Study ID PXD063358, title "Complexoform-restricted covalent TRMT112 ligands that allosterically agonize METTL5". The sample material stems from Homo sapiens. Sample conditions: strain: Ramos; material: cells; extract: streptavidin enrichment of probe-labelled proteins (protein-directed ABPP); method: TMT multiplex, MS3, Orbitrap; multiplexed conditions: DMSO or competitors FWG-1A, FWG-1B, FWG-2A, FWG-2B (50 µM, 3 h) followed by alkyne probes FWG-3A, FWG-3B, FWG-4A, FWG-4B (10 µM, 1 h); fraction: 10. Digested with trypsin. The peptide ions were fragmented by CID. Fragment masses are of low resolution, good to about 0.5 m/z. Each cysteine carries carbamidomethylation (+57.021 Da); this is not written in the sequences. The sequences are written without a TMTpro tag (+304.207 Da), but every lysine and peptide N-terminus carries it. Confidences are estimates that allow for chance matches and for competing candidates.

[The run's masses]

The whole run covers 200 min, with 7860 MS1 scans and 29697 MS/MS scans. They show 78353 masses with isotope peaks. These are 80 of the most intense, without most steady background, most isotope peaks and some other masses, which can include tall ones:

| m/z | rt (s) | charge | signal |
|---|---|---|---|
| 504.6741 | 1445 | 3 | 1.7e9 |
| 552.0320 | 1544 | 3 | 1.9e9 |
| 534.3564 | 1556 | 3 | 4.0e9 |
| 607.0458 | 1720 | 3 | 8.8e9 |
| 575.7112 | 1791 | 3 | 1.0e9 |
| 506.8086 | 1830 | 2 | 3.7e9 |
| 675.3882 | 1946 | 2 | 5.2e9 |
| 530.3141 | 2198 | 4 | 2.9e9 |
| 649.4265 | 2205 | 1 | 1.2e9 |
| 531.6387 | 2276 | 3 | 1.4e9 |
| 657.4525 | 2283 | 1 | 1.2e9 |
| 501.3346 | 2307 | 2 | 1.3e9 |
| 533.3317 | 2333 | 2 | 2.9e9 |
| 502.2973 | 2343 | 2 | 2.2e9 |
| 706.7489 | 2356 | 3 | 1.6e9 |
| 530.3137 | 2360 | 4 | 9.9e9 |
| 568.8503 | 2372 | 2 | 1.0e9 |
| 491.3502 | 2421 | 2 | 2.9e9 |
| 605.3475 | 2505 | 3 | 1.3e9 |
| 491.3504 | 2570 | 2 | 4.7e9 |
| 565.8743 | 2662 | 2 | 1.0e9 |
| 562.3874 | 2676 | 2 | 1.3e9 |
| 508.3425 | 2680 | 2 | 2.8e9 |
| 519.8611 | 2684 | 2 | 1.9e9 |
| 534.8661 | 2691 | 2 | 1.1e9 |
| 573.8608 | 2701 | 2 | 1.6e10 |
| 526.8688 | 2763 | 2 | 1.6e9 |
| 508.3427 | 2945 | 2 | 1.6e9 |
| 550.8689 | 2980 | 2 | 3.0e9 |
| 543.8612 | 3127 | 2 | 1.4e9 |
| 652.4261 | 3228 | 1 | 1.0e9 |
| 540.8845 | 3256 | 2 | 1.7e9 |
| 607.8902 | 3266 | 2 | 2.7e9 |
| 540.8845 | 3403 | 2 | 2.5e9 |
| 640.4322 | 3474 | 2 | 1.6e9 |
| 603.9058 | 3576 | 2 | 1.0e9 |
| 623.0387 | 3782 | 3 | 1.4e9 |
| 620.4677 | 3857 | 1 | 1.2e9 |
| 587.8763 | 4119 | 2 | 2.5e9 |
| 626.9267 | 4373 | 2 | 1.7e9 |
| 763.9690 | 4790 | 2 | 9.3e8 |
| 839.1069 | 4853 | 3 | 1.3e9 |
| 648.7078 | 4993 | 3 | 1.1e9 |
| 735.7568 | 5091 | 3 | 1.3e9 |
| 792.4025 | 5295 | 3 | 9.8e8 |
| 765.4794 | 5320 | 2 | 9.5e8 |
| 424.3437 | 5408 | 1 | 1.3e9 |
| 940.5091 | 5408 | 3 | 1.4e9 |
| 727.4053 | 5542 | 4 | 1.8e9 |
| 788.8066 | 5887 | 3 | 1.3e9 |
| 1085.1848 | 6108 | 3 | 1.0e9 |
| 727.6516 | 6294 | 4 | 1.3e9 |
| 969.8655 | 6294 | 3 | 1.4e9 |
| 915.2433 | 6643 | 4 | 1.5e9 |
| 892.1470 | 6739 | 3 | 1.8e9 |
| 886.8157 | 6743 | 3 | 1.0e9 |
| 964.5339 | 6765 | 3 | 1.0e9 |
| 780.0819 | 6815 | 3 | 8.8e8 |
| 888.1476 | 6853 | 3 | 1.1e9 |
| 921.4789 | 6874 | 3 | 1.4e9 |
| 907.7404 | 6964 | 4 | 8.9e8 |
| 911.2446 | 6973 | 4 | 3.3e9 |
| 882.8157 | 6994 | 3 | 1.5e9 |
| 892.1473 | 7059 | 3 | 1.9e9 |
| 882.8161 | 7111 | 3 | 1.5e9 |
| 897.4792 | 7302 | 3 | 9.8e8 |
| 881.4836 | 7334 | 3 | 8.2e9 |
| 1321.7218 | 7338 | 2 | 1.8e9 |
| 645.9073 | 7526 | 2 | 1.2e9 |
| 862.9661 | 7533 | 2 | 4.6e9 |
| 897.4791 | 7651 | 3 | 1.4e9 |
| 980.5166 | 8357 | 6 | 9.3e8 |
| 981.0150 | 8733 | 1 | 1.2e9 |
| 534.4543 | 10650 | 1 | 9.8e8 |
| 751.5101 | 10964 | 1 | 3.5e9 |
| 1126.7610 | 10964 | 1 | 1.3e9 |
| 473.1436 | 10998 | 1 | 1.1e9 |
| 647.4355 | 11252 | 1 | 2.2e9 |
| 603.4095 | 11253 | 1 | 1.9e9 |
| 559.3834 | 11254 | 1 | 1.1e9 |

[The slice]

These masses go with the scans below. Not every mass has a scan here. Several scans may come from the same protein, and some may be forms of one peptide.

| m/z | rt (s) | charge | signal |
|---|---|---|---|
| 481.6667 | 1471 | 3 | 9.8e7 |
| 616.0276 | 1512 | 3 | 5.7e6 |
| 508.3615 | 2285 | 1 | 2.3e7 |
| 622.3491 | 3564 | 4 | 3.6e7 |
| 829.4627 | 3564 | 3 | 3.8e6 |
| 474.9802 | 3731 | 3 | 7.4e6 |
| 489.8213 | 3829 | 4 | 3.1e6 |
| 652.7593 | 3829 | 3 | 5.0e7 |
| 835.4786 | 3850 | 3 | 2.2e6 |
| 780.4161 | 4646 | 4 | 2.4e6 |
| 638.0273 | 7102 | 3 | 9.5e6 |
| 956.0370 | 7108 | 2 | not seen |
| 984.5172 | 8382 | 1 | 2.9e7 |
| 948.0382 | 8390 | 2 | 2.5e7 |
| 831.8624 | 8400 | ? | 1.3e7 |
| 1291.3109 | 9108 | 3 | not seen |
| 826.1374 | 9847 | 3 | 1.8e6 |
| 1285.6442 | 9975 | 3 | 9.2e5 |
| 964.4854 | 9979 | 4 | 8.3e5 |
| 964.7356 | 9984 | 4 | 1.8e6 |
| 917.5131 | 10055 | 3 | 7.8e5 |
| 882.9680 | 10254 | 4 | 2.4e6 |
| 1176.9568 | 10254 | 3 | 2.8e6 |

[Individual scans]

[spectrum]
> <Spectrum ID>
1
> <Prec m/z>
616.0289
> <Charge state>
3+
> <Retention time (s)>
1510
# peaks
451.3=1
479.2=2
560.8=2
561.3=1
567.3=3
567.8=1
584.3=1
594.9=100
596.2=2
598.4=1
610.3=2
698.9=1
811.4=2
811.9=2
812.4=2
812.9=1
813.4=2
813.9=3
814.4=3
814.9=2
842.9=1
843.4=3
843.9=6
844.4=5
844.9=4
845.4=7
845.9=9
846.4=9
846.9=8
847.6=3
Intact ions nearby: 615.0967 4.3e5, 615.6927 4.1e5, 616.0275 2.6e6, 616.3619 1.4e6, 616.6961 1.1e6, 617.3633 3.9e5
Likeliest peptide: KGYYQM(+15.99)K (fairly confident, 90%)
Labelled peaks: no assignments

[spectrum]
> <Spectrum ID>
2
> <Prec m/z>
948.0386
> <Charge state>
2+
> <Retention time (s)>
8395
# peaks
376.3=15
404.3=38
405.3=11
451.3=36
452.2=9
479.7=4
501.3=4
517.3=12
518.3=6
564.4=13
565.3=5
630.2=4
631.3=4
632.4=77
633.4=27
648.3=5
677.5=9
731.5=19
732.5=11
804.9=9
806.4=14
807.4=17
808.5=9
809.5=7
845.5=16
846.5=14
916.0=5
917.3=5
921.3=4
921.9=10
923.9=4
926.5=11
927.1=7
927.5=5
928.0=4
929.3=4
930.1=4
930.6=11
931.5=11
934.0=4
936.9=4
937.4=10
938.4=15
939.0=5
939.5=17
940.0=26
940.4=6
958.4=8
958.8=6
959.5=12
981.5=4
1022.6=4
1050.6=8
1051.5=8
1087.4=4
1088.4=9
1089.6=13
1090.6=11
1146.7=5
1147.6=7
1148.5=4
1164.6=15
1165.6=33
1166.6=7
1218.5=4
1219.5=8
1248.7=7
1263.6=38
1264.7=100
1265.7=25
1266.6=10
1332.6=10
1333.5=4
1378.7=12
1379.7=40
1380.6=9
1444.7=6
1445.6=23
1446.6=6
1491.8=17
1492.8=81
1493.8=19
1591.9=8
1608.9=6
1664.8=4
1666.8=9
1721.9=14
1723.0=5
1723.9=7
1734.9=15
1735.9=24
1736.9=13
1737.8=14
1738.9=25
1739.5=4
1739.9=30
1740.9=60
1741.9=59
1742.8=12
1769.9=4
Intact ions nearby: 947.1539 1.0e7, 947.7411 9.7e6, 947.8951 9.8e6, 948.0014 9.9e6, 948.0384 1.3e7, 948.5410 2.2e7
Likeliest peptide: VLDVNLMGTFNVIR (confident, 99%)
Labelled peaks:
ion	m/z
y4	501.3
y5	648.3
y7	806.4
y8	937.4
y9	1050.6
y10	1164.6
y11	1263.6
y12	1378.7
y13	1491.8
b1	404.3
b2	517.3
b3	632.4
b4	731.5
b5	845.5
b6	958.4
b7	1089.6
y10-17	1147.6
a1	376.3
a6	930.6
parent-18^2	939.0
b1 iso1	405.3
b2 iso1	518.3
b3 iso1	633.4
b4 iso1	732.5
b7 iso1	1090.6
y10-17 iso1	1148.5

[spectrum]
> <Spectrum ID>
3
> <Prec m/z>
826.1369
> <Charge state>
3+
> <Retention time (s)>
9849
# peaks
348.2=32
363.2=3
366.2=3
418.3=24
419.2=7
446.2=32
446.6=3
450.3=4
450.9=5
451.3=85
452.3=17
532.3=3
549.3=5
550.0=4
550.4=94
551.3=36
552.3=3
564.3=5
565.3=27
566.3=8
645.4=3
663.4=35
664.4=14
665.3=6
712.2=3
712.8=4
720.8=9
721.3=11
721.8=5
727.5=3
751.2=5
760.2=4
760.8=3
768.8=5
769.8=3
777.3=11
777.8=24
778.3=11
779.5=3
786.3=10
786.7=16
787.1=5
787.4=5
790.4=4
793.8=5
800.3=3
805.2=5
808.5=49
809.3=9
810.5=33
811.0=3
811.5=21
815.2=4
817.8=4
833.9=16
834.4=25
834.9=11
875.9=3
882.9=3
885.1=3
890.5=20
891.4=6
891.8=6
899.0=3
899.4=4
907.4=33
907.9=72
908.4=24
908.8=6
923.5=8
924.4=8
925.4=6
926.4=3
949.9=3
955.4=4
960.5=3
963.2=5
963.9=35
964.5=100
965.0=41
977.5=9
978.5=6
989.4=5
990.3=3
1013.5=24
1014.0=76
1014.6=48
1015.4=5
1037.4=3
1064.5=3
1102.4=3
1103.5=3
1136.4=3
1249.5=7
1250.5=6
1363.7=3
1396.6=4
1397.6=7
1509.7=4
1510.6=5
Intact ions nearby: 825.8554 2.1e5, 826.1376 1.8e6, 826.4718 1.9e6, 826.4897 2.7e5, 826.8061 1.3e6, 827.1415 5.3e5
Likeliest peptide: IFPDLSSNDM(+15.99)LLFIVK (confident, 99%)
Labelled peaks:
ion	m/z
y1	451.3
y2	550.4
y3	663.4
y4	810.5
y5	923.5
b1	418.3
b2	565.3
b5	890.5
b6	977.5
b7	1064.5
b10^2	721.3
b11^2	777.8
b12^2	834.4
b13^2	907.4
b14^2	964.5
b15^2	1014.0
b1 iso1	419.2
y1 iso1	452.3
y2 iso1	551.3
b2 iso1	566.3
y3 iso1	664.4
b5 iso1	891.4
b6 iso1	978.5

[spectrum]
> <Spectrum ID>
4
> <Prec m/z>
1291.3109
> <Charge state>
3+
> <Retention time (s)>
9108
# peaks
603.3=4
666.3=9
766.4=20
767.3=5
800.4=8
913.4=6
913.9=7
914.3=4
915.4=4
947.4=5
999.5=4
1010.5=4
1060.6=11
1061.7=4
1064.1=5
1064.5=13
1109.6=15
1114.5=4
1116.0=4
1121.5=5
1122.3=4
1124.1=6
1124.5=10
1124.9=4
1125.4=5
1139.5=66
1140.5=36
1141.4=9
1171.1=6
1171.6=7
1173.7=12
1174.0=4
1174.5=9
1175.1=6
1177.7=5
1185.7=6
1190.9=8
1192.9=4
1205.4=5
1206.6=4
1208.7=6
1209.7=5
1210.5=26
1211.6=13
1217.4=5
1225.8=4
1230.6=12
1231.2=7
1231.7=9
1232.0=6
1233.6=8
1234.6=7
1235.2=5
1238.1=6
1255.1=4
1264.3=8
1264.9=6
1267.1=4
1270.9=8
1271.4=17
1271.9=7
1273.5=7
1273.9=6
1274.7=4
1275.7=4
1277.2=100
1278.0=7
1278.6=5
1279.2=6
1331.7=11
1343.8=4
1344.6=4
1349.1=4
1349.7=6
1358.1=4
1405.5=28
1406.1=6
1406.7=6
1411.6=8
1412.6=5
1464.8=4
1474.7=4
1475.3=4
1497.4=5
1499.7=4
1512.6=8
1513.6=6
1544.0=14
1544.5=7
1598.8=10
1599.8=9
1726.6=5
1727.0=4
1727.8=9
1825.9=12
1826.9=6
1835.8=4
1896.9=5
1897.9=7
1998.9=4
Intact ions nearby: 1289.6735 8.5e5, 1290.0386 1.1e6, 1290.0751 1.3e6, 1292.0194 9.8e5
Likeliest peptide: GQLYPFSLSSDVQVATFTLTNSAPM(+15.99)TQSFQER at M+1 (fairly confident, 85%)
Labelled peaks:
ion	m/z
y5	666.3
y9	1139.5
y10	1210.5
y12	1411.6
y13	1512.6
b3	603.3
b4	766.4
b6	1010.5
b11	1499.7
b12	1598.8
b13	1727.0
b14	1825.9
b15	1896.9
b16^2	999.5
b20^2	1230.6
y9-18	1121.5
b4 iso1	767.3
y9-18 iso1	1122.3
y9 iso1	1140.5
y10 iso1	1211.6
y12 iso1	1412.6
y13 iso1	1513.6
b12 iso1	1599.8
b14 iso1	1826.9

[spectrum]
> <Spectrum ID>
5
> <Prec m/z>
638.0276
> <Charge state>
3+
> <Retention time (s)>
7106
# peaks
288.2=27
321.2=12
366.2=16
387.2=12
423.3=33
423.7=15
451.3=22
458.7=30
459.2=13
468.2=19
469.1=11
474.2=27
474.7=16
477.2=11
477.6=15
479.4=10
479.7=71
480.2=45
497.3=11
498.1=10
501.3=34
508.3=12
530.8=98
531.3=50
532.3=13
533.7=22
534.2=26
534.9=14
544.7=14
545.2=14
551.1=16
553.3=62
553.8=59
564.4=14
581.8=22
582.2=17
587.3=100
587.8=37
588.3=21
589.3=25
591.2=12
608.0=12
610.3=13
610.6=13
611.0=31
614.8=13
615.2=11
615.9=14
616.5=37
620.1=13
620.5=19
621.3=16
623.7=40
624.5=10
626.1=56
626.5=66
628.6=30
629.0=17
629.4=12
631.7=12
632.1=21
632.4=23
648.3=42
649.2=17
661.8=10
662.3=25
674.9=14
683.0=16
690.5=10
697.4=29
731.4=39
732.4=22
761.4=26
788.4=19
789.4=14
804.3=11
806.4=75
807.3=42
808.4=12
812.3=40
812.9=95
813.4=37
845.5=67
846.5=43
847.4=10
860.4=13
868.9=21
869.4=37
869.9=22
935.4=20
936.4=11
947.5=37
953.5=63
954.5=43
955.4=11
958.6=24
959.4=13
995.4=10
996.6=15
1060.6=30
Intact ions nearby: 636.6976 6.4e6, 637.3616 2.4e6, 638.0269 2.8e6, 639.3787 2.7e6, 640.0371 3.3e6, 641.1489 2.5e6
Likeliest peptide: VLDVNLM(+15.99)GTFNVIR at M+1 (confident, 99%)
Labelled peaks:
ion	m/z
y2	288.2
y3	387.2
y4	501.3
y5	648.3
y7	806.4
y8	953.5
y8^2	477.2
y9^2	533.7
b4	731.4
b5	845.5
b6	958.6
b7^2	553.3
b12^2	812.9
b13^2	869.4
b8^2 or y10-18^2	581.8
b3 or b9^2	632.4
y5 iso1	649.2
y7 iso1	807.3
b5 iso1	846.5
y8 iso1	954.5
b6 iso1	959.4

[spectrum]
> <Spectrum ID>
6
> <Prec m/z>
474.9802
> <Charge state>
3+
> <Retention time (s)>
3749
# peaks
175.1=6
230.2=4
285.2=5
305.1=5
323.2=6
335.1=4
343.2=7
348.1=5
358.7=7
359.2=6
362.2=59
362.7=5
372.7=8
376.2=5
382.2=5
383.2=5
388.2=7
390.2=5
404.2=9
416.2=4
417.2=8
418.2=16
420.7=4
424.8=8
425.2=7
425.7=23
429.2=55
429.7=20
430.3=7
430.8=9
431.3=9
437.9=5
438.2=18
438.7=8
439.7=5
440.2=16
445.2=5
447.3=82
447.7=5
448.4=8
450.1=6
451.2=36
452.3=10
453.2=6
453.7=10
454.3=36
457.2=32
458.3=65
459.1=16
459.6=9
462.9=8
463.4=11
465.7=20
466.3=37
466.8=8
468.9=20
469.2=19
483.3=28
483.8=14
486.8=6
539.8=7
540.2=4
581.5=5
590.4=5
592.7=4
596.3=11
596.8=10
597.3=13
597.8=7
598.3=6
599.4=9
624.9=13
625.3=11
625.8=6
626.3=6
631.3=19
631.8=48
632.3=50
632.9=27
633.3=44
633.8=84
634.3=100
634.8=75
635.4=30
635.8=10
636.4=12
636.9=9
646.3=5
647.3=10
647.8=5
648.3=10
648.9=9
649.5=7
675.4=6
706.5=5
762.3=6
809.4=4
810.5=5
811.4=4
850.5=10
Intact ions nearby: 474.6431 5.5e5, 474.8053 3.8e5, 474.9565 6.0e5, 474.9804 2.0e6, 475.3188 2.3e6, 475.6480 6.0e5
Likeliest peptide: LKDLLGR (fairly confident, 90%)
Labelled peaks:
ion	m/z
y1	175.1
y4	458.3
b1	418.2
b2	850.5
b2^2	425.7
b3^2	483.3
b5^2	596.3
b6^2	624.9
parent-18^3	469.2
y4 iso1	459.1

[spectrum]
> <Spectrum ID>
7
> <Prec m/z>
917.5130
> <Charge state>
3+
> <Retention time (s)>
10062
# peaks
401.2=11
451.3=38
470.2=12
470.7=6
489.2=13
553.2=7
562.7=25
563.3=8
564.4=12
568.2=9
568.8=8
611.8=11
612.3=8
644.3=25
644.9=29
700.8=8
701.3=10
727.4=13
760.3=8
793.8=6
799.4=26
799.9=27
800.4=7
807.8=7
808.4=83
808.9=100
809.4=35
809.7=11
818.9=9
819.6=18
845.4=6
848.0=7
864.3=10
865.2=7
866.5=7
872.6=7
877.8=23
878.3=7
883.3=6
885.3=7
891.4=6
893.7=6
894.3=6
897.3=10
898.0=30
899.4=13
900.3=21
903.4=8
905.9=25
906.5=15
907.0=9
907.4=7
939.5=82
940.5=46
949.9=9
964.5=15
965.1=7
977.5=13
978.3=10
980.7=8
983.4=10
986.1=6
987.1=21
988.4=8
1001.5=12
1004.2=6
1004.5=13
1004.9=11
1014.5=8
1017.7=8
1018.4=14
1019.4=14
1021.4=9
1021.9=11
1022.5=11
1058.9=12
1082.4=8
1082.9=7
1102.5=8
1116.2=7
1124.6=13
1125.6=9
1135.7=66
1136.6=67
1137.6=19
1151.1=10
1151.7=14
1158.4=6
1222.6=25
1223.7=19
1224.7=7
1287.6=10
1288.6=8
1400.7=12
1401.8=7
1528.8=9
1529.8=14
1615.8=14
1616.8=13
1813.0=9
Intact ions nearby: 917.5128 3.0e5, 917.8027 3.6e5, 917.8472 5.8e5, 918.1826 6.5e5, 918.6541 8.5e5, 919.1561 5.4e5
Likeliest peptide: TFPVDIFYLQSPVPDYIK (confident, 99%)
Labelled peaks:
ion	m/z
y1	451.3
y2	564.4
y3	727.4
y5	939.5
y5^2	470.2
y7	1135.7
y8	1222.6
y8^2	611.8
y14^2	1001.5
b2	553.2
b6	977.5
b7	1124.6
b8	1287.6
b9	1400.7
b9^2	701.3
b10	1528.8
b11	1615.8
b11^2	808.9
b13^2	906.5
b17^2	1151.1
b11-18^2	799.4
b12-18^2	848.0
y5 iso1	940.5
b7 iso1	1125.6
y8 iso1	1223.7
b8 iso1	1288.6
b9 iso1	1401.8
b11 iso1	1616.8

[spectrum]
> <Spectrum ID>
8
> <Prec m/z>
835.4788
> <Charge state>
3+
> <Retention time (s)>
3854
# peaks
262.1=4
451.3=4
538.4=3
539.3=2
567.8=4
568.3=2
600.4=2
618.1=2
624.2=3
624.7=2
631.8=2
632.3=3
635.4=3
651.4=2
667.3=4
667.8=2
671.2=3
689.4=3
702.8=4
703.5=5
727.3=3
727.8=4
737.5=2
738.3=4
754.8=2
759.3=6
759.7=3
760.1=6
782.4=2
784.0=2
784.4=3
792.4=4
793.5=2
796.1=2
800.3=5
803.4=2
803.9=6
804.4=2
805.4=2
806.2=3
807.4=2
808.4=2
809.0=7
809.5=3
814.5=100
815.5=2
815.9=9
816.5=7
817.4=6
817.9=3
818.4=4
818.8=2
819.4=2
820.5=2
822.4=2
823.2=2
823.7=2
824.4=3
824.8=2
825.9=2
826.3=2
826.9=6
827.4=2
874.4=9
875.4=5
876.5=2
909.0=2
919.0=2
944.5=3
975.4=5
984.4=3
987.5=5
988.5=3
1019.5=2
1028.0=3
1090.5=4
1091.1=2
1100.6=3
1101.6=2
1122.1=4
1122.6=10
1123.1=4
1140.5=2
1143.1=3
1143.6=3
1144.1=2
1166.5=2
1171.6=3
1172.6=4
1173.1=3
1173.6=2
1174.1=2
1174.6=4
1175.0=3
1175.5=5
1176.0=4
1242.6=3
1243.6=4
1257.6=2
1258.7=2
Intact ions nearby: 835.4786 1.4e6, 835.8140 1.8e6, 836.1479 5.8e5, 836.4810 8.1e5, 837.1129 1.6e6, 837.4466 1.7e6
Likeliest peptide: KLM(+15.99)HQAALLGQALQDSR (confident, 99%)
Labelled peaks:
ion	m/z
y2	262.1
y6	689.4
y8	874.4
y9	987.5
y10	1100.6
y11	1171.6
y12	1242.6
b1	737.5
b9^2	815.9
b15^2	1122.6
y8 iso1	875.4
y9 iso1	988.5
y10 iso1	1101.6

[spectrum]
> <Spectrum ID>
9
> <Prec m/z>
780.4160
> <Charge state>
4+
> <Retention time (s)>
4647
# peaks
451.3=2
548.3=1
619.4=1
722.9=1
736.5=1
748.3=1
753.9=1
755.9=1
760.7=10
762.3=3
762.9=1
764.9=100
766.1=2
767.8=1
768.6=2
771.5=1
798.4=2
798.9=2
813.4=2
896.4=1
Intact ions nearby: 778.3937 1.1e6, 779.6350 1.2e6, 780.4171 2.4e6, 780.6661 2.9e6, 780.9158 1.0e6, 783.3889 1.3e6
Likeliest peptide: FTSQQGPIKPVSPNSSPFGTDYR (tentative, 60%)
Labelled peaks:
ion	m/z
y14^2	762.3

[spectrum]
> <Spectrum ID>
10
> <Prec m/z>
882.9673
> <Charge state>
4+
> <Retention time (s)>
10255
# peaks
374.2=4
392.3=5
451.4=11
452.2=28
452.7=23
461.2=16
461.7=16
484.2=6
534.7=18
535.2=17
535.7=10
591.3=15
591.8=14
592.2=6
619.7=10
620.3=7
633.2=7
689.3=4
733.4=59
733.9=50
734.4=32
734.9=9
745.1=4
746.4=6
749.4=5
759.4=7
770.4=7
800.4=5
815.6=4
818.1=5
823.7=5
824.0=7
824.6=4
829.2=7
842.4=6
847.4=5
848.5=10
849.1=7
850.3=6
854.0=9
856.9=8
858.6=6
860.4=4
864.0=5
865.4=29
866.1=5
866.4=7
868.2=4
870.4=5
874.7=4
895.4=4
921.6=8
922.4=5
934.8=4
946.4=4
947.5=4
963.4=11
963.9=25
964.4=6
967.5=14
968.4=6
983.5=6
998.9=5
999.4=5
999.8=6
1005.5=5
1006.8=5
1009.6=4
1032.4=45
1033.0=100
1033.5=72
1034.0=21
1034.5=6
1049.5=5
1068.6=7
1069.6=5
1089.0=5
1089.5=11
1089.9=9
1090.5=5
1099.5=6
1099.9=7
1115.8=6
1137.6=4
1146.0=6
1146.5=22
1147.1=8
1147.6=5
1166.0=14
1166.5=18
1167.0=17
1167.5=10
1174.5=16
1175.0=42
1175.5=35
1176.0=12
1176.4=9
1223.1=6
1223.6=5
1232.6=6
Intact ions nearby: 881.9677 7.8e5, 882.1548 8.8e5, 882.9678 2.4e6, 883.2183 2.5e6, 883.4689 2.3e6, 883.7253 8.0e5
Likeliest peptide: SPPYTAFLGNLPYDVTEESIKEFFR (fairly confident, 90%)
Labelled peaks:
ion	m/z
y14^2	1033.0
y15^2	1089.5
y16^2	1146.5
y17^2	1175.0
b1	392.3
b4	749.4
b6	921.6
b7	1068.6
b11^2	733.4
y3-17	452.2
a2 or b6^2	461.2
b6 iso1	922.4
b7 iso1	1069.6

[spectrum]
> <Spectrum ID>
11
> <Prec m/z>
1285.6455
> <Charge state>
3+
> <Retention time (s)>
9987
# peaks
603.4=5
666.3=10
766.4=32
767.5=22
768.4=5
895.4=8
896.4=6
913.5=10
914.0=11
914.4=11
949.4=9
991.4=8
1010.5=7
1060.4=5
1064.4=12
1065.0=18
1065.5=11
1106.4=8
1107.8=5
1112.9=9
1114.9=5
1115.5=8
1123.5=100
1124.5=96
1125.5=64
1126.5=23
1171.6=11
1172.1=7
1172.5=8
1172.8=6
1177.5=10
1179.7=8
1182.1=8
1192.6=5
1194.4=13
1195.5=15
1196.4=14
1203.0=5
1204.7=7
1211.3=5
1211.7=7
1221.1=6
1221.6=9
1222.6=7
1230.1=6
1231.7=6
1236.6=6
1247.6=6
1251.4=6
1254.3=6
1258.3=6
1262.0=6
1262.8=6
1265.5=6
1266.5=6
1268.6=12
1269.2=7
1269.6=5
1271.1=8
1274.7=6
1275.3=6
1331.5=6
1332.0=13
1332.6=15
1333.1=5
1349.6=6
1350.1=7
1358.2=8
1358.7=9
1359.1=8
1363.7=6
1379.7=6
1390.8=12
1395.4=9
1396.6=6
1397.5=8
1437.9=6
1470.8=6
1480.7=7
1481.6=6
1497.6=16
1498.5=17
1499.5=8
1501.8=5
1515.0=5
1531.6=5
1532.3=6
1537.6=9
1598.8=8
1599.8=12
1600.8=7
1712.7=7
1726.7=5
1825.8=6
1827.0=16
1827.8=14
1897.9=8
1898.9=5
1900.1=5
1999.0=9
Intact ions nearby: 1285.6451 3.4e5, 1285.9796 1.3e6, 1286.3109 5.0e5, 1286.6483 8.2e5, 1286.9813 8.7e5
Likeliest peptide: GQLYPFSLSSDVQVATFTLTNSAPMTQSFQER (fairly confident, 90%)
Labelled peaks:
ion	m/z
y5	666.3
y7	895.4
y9	1123.5
y10	1194.4
y12	1395.4
y19^2	1065.0
y25^2	1379.7
b3	603.4
b4	766.4
b6	1010.5
b12	1598.8
b14^2	913.5
y10-17	1177.5
b8-18	1192.6
b20-18^2	1221.6

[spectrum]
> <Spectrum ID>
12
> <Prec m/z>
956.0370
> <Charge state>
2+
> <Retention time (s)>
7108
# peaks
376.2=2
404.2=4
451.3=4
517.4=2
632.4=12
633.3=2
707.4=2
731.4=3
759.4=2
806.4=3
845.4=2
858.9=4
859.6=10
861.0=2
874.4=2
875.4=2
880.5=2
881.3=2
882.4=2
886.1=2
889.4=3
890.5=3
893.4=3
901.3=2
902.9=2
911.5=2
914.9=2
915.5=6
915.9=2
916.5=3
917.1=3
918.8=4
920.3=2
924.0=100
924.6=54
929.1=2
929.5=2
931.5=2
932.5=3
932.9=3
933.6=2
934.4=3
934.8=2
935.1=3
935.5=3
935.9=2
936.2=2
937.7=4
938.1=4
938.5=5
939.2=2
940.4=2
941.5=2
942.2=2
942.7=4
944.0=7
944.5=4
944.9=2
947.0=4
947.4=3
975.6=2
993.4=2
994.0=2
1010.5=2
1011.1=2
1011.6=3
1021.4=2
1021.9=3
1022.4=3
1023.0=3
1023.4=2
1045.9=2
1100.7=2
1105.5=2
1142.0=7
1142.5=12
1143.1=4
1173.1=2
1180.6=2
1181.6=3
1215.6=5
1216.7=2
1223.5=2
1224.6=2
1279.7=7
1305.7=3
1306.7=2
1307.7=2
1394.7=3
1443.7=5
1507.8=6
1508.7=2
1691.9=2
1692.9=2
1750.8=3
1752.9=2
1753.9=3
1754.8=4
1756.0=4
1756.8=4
Against scan 2, this peptide measures about 16.00 Da heavier. Recurring here: that scan's b1, b2, b3, b5 and y7. Shifted by that mass: scan 2's y11 to 1279.7, y12 to 1394.7.
Likeliest peptide: VLDVNLM(+15.99)GTFNVIR (fairly confident, 90%)
Labelled peaks:
ion	m/z
y7	806.4
y11	1279.7
y12	1394.7
b1	404.2
b2	517.4
b3	632.4
b5	845.4
b6-18	940.4
b3 iso1	633.3

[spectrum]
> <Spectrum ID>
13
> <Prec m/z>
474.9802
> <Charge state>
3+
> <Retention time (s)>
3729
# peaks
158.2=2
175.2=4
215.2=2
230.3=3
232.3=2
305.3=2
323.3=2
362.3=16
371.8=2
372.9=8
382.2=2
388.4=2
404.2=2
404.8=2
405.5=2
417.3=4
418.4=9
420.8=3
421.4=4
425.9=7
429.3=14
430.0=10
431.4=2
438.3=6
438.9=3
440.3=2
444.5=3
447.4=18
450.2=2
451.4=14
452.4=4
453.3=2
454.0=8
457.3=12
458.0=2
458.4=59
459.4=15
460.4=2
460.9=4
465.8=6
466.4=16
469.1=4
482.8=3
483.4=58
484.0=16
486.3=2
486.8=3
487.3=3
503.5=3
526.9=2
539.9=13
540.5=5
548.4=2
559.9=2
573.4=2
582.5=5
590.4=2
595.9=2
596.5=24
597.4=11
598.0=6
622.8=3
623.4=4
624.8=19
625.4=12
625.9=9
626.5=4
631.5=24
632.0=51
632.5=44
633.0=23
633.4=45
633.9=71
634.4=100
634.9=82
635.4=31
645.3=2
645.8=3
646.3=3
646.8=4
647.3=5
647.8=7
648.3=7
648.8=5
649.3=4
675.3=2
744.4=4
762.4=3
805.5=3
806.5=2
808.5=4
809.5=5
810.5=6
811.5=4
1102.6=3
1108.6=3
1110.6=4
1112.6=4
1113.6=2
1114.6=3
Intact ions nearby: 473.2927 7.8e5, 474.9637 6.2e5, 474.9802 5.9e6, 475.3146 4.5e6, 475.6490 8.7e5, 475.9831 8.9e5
Same precursor as scan 6 and at about the same time. Recurring here: that scan's b1, b3^2, b5^2, b6^2, y1 and y4.
Likeliest peptide: LKDLLGR (fairly confident, 90%)
Labelled peaks:
ion	m/z
y1	175.2
y4	458.4
y5	573.4
y6^2	503.5
b1	418.4
b3^2	483.4
b4^2	539.9
b5^2	596.5
b6^2	624.8
y4 iso1	459.4

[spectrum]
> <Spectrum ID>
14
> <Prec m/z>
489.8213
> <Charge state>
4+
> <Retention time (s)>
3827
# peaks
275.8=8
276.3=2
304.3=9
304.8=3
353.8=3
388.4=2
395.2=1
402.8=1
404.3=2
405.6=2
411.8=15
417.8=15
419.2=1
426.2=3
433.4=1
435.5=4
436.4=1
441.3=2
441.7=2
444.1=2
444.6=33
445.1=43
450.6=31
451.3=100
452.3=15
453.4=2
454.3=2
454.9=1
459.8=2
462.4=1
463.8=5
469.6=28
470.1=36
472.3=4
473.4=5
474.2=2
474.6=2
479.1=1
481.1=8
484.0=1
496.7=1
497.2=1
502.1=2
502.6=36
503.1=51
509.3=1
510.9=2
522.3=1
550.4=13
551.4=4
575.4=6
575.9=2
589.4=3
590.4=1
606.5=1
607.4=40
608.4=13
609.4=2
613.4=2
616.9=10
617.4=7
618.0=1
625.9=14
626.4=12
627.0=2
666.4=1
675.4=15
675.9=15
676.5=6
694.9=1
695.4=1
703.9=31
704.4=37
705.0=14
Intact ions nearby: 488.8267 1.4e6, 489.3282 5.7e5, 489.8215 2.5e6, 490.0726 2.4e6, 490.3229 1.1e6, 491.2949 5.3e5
Likeliest peptide: KIGLETVGVK (confident, 99%)
Labelled peaks:
ion	m/z
y1	451.3
y2	550.4
y3	607.4
y3^2	304.3
b5^2	575.4
b6^2	625.9
b7^2	675.9
b8^2	704.4
y3-18	589.4
b6-18^2	616.9
y1 iso1	452.3
y2 iso1	551.4
y3-18 iso1	590.4
y3 iso1	608.4

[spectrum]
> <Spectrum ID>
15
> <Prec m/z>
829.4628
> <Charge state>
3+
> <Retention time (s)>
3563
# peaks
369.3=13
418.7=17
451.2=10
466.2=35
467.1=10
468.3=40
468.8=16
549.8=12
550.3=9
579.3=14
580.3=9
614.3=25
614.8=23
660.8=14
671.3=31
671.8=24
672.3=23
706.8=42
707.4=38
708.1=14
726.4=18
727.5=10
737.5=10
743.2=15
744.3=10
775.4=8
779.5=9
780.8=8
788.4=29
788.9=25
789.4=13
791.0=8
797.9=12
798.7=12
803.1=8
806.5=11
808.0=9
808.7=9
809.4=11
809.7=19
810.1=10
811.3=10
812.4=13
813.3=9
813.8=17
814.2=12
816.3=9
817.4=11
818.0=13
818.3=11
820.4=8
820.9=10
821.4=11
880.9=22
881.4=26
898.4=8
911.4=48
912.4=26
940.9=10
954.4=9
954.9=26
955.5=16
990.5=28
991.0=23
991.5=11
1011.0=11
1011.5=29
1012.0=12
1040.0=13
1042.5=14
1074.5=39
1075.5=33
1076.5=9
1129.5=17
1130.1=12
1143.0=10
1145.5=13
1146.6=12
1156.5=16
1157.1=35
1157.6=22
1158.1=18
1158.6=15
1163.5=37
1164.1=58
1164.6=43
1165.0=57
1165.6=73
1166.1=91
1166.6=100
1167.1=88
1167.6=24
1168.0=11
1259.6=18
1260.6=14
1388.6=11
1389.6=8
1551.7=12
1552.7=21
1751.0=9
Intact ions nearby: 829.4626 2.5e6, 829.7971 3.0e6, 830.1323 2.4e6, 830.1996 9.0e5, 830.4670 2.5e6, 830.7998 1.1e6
Likeliest peptide: KVVYENAYGQFIGPHR (confident, 99%)
Labelled peaks:
ion	m/z
y4	466.2
y5	579.3
y6	726.4
y8	911.4
y9	1074.5
y10	1145.5
y11	1259.6
y12	1388.6
y13	1551.7
b1	737.5
b1^2	369.3
b3^2	468.3
b4^2	549.8
b6^2	671.3
b7^2	706.8
b8^2	788.4
b10^2	880.9
b11^2	954.4
b12^2	1011.0
b15^2	1157.1
y4 iso1	467.1
y6 iso1	727.5
y8 iso1	912.4
y9 iso1	1075.5
y11 iso1	1260.6
y12 iso1	1389.6

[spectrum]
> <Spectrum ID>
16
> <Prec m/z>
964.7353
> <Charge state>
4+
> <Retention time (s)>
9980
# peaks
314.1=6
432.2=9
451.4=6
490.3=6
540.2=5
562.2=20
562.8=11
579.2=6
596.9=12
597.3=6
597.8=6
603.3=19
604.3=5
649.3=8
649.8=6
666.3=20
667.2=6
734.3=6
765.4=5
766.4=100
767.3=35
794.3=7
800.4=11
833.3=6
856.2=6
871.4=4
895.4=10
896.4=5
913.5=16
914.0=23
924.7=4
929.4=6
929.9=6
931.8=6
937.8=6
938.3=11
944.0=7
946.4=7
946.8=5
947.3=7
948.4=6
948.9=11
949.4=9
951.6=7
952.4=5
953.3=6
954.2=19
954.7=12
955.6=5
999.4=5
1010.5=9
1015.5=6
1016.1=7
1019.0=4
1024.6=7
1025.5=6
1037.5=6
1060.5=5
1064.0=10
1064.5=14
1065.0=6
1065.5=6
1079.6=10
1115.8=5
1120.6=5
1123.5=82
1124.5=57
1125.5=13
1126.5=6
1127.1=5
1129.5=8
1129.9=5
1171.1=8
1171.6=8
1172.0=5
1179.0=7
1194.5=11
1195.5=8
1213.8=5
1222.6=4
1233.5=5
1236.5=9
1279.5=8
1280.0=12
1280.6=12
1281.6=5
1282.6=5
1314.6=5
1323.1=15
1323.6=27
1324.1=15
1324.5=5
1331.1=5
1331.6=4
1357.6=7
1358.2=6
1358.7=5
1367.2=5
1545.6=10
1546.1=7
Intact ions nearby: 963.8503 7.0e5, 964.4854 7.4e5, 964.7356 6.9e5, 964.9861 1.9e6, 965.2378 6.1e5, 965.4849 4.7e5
Likeliest peptide: GQLYPFSLSSDVQVATFTLTNSAPMTQSFQER at M+1 (fairly confident, 90%) or GQLYPFSLSSDVQVATFTLTN(+0.98)SAPMTQSFQER (doubtful, 5%)
The extra dalton could be deamidation or an isotope peak.
Labelled peaks, assuming the first:
ion	m/z
y3	432.2
y4	579.2
y5	666.3
y6	794.3
y7	895.4
y9	1123.5
y10	1194.5
y18^2	1015.5
y20^2	1129.5
y22^2	1236.5
y23^2	1280.0
y24^2	1323.6
y28^2	1545.6
b2	490.3
b3	603.3
b4	766.4
b6	1010.5
b14^2	913.5
b15^2	948.9
b7-18	1079.6
b9-17	1280.6
b17-18^2	1064.0
y4-17 or y9^2	562.2
b3 iso1	604.3
y5 iso1	667.2
b4 iso1	767.3
y7 iso1	896.4
y9 iso1	1124.5
y10 iso1	1195.5

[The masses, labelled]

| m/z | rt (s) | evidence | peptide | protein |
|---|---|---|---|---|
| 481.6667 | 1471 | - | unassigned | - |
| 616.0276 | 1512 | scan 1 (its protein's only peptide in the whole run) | KGYYQM(+15.99)K | SYK (rests on one peptide) |
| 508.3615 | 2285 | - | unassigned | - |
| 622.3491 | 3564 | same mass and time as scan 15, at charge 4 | KVVYENAYGQFIGPHR | TXNRD1 |
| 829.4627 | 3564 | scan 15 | KVVYENAYGQFIGPHR | TXNRD1 |
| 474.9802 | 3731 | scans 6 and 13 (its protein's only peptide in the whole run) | LKDLLGR | RECQL4 (rests on one peptide) |
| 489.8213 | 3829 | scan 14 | KIGLETVGVK | TXNRD1 |
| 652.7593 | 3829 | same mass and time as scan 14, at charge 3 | KIGLETVGVK | TXNRD1 |
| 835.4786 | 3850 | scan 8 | KLM(+15.99)HQAALLGQALQDSR | TXNRD1 |
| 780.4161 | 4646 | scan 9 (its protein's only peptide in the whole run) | FTSQQGPIKPVSPNSSPFGTDYR (uncertain) | CTTNBP2NL, if the peptide is right (rests on one peptide) |
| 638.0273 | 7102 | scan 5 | VLDVNLM(+15.99)GTFNVIR at M+1 | HSD17B10 |
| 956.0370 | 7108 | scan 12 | VLDVNLM(+15.99)GTFNVIR | HSD17B10 |
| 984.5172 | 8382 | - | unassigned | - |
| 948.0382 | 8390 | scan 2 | VLDVNLMGTFNVIR | HSD17B10 |
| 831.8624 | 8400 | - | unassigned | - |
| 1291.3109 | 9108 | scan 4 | GQLYPFSLSSDVQVATFTLTNSAPM(+15.99)TQSFQER at M+1 | ENDOD1 |
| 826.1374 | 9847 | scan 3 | IFPDLSSNDM(+15.99)LLFIVK | CC2D1A |
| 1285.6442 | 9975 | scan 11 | GQLYPFSLSSDVQVATFTLTNSAPMTQSFQER | ENDOD1 |
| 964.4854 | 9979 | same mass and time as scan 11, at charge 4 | GQLYPFSLSSDVQVATFTLTNSAPMTQSFQER | ENDOD1 |
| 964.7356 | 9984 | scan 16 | GQLYPFSLSSDVQVATFTLTNSAPMTQSFQER at M+1 | ENDOD1 |
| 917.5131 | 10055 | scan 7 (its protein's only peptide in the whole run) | TFPVDIFYLQSPVPDYIK | DHX35 (rests on one peptide) |
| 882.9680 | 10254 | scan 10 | SPPYTAFLGNLPYDVTEESIKEFFR | EIF4B |
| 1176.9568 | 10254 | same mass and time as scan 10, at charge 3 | SPPYTAFLGNLPYDVTEESIKEFFR | EIF4B |

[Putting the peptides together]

- Scans 8, 14 and 15: 3 peptides of Thioredoxin reductase 1, cytoplasmic (TXNRD1, Q16881). These scans cover residues 218-234, 274-289 and 449-458 of its 649 residues.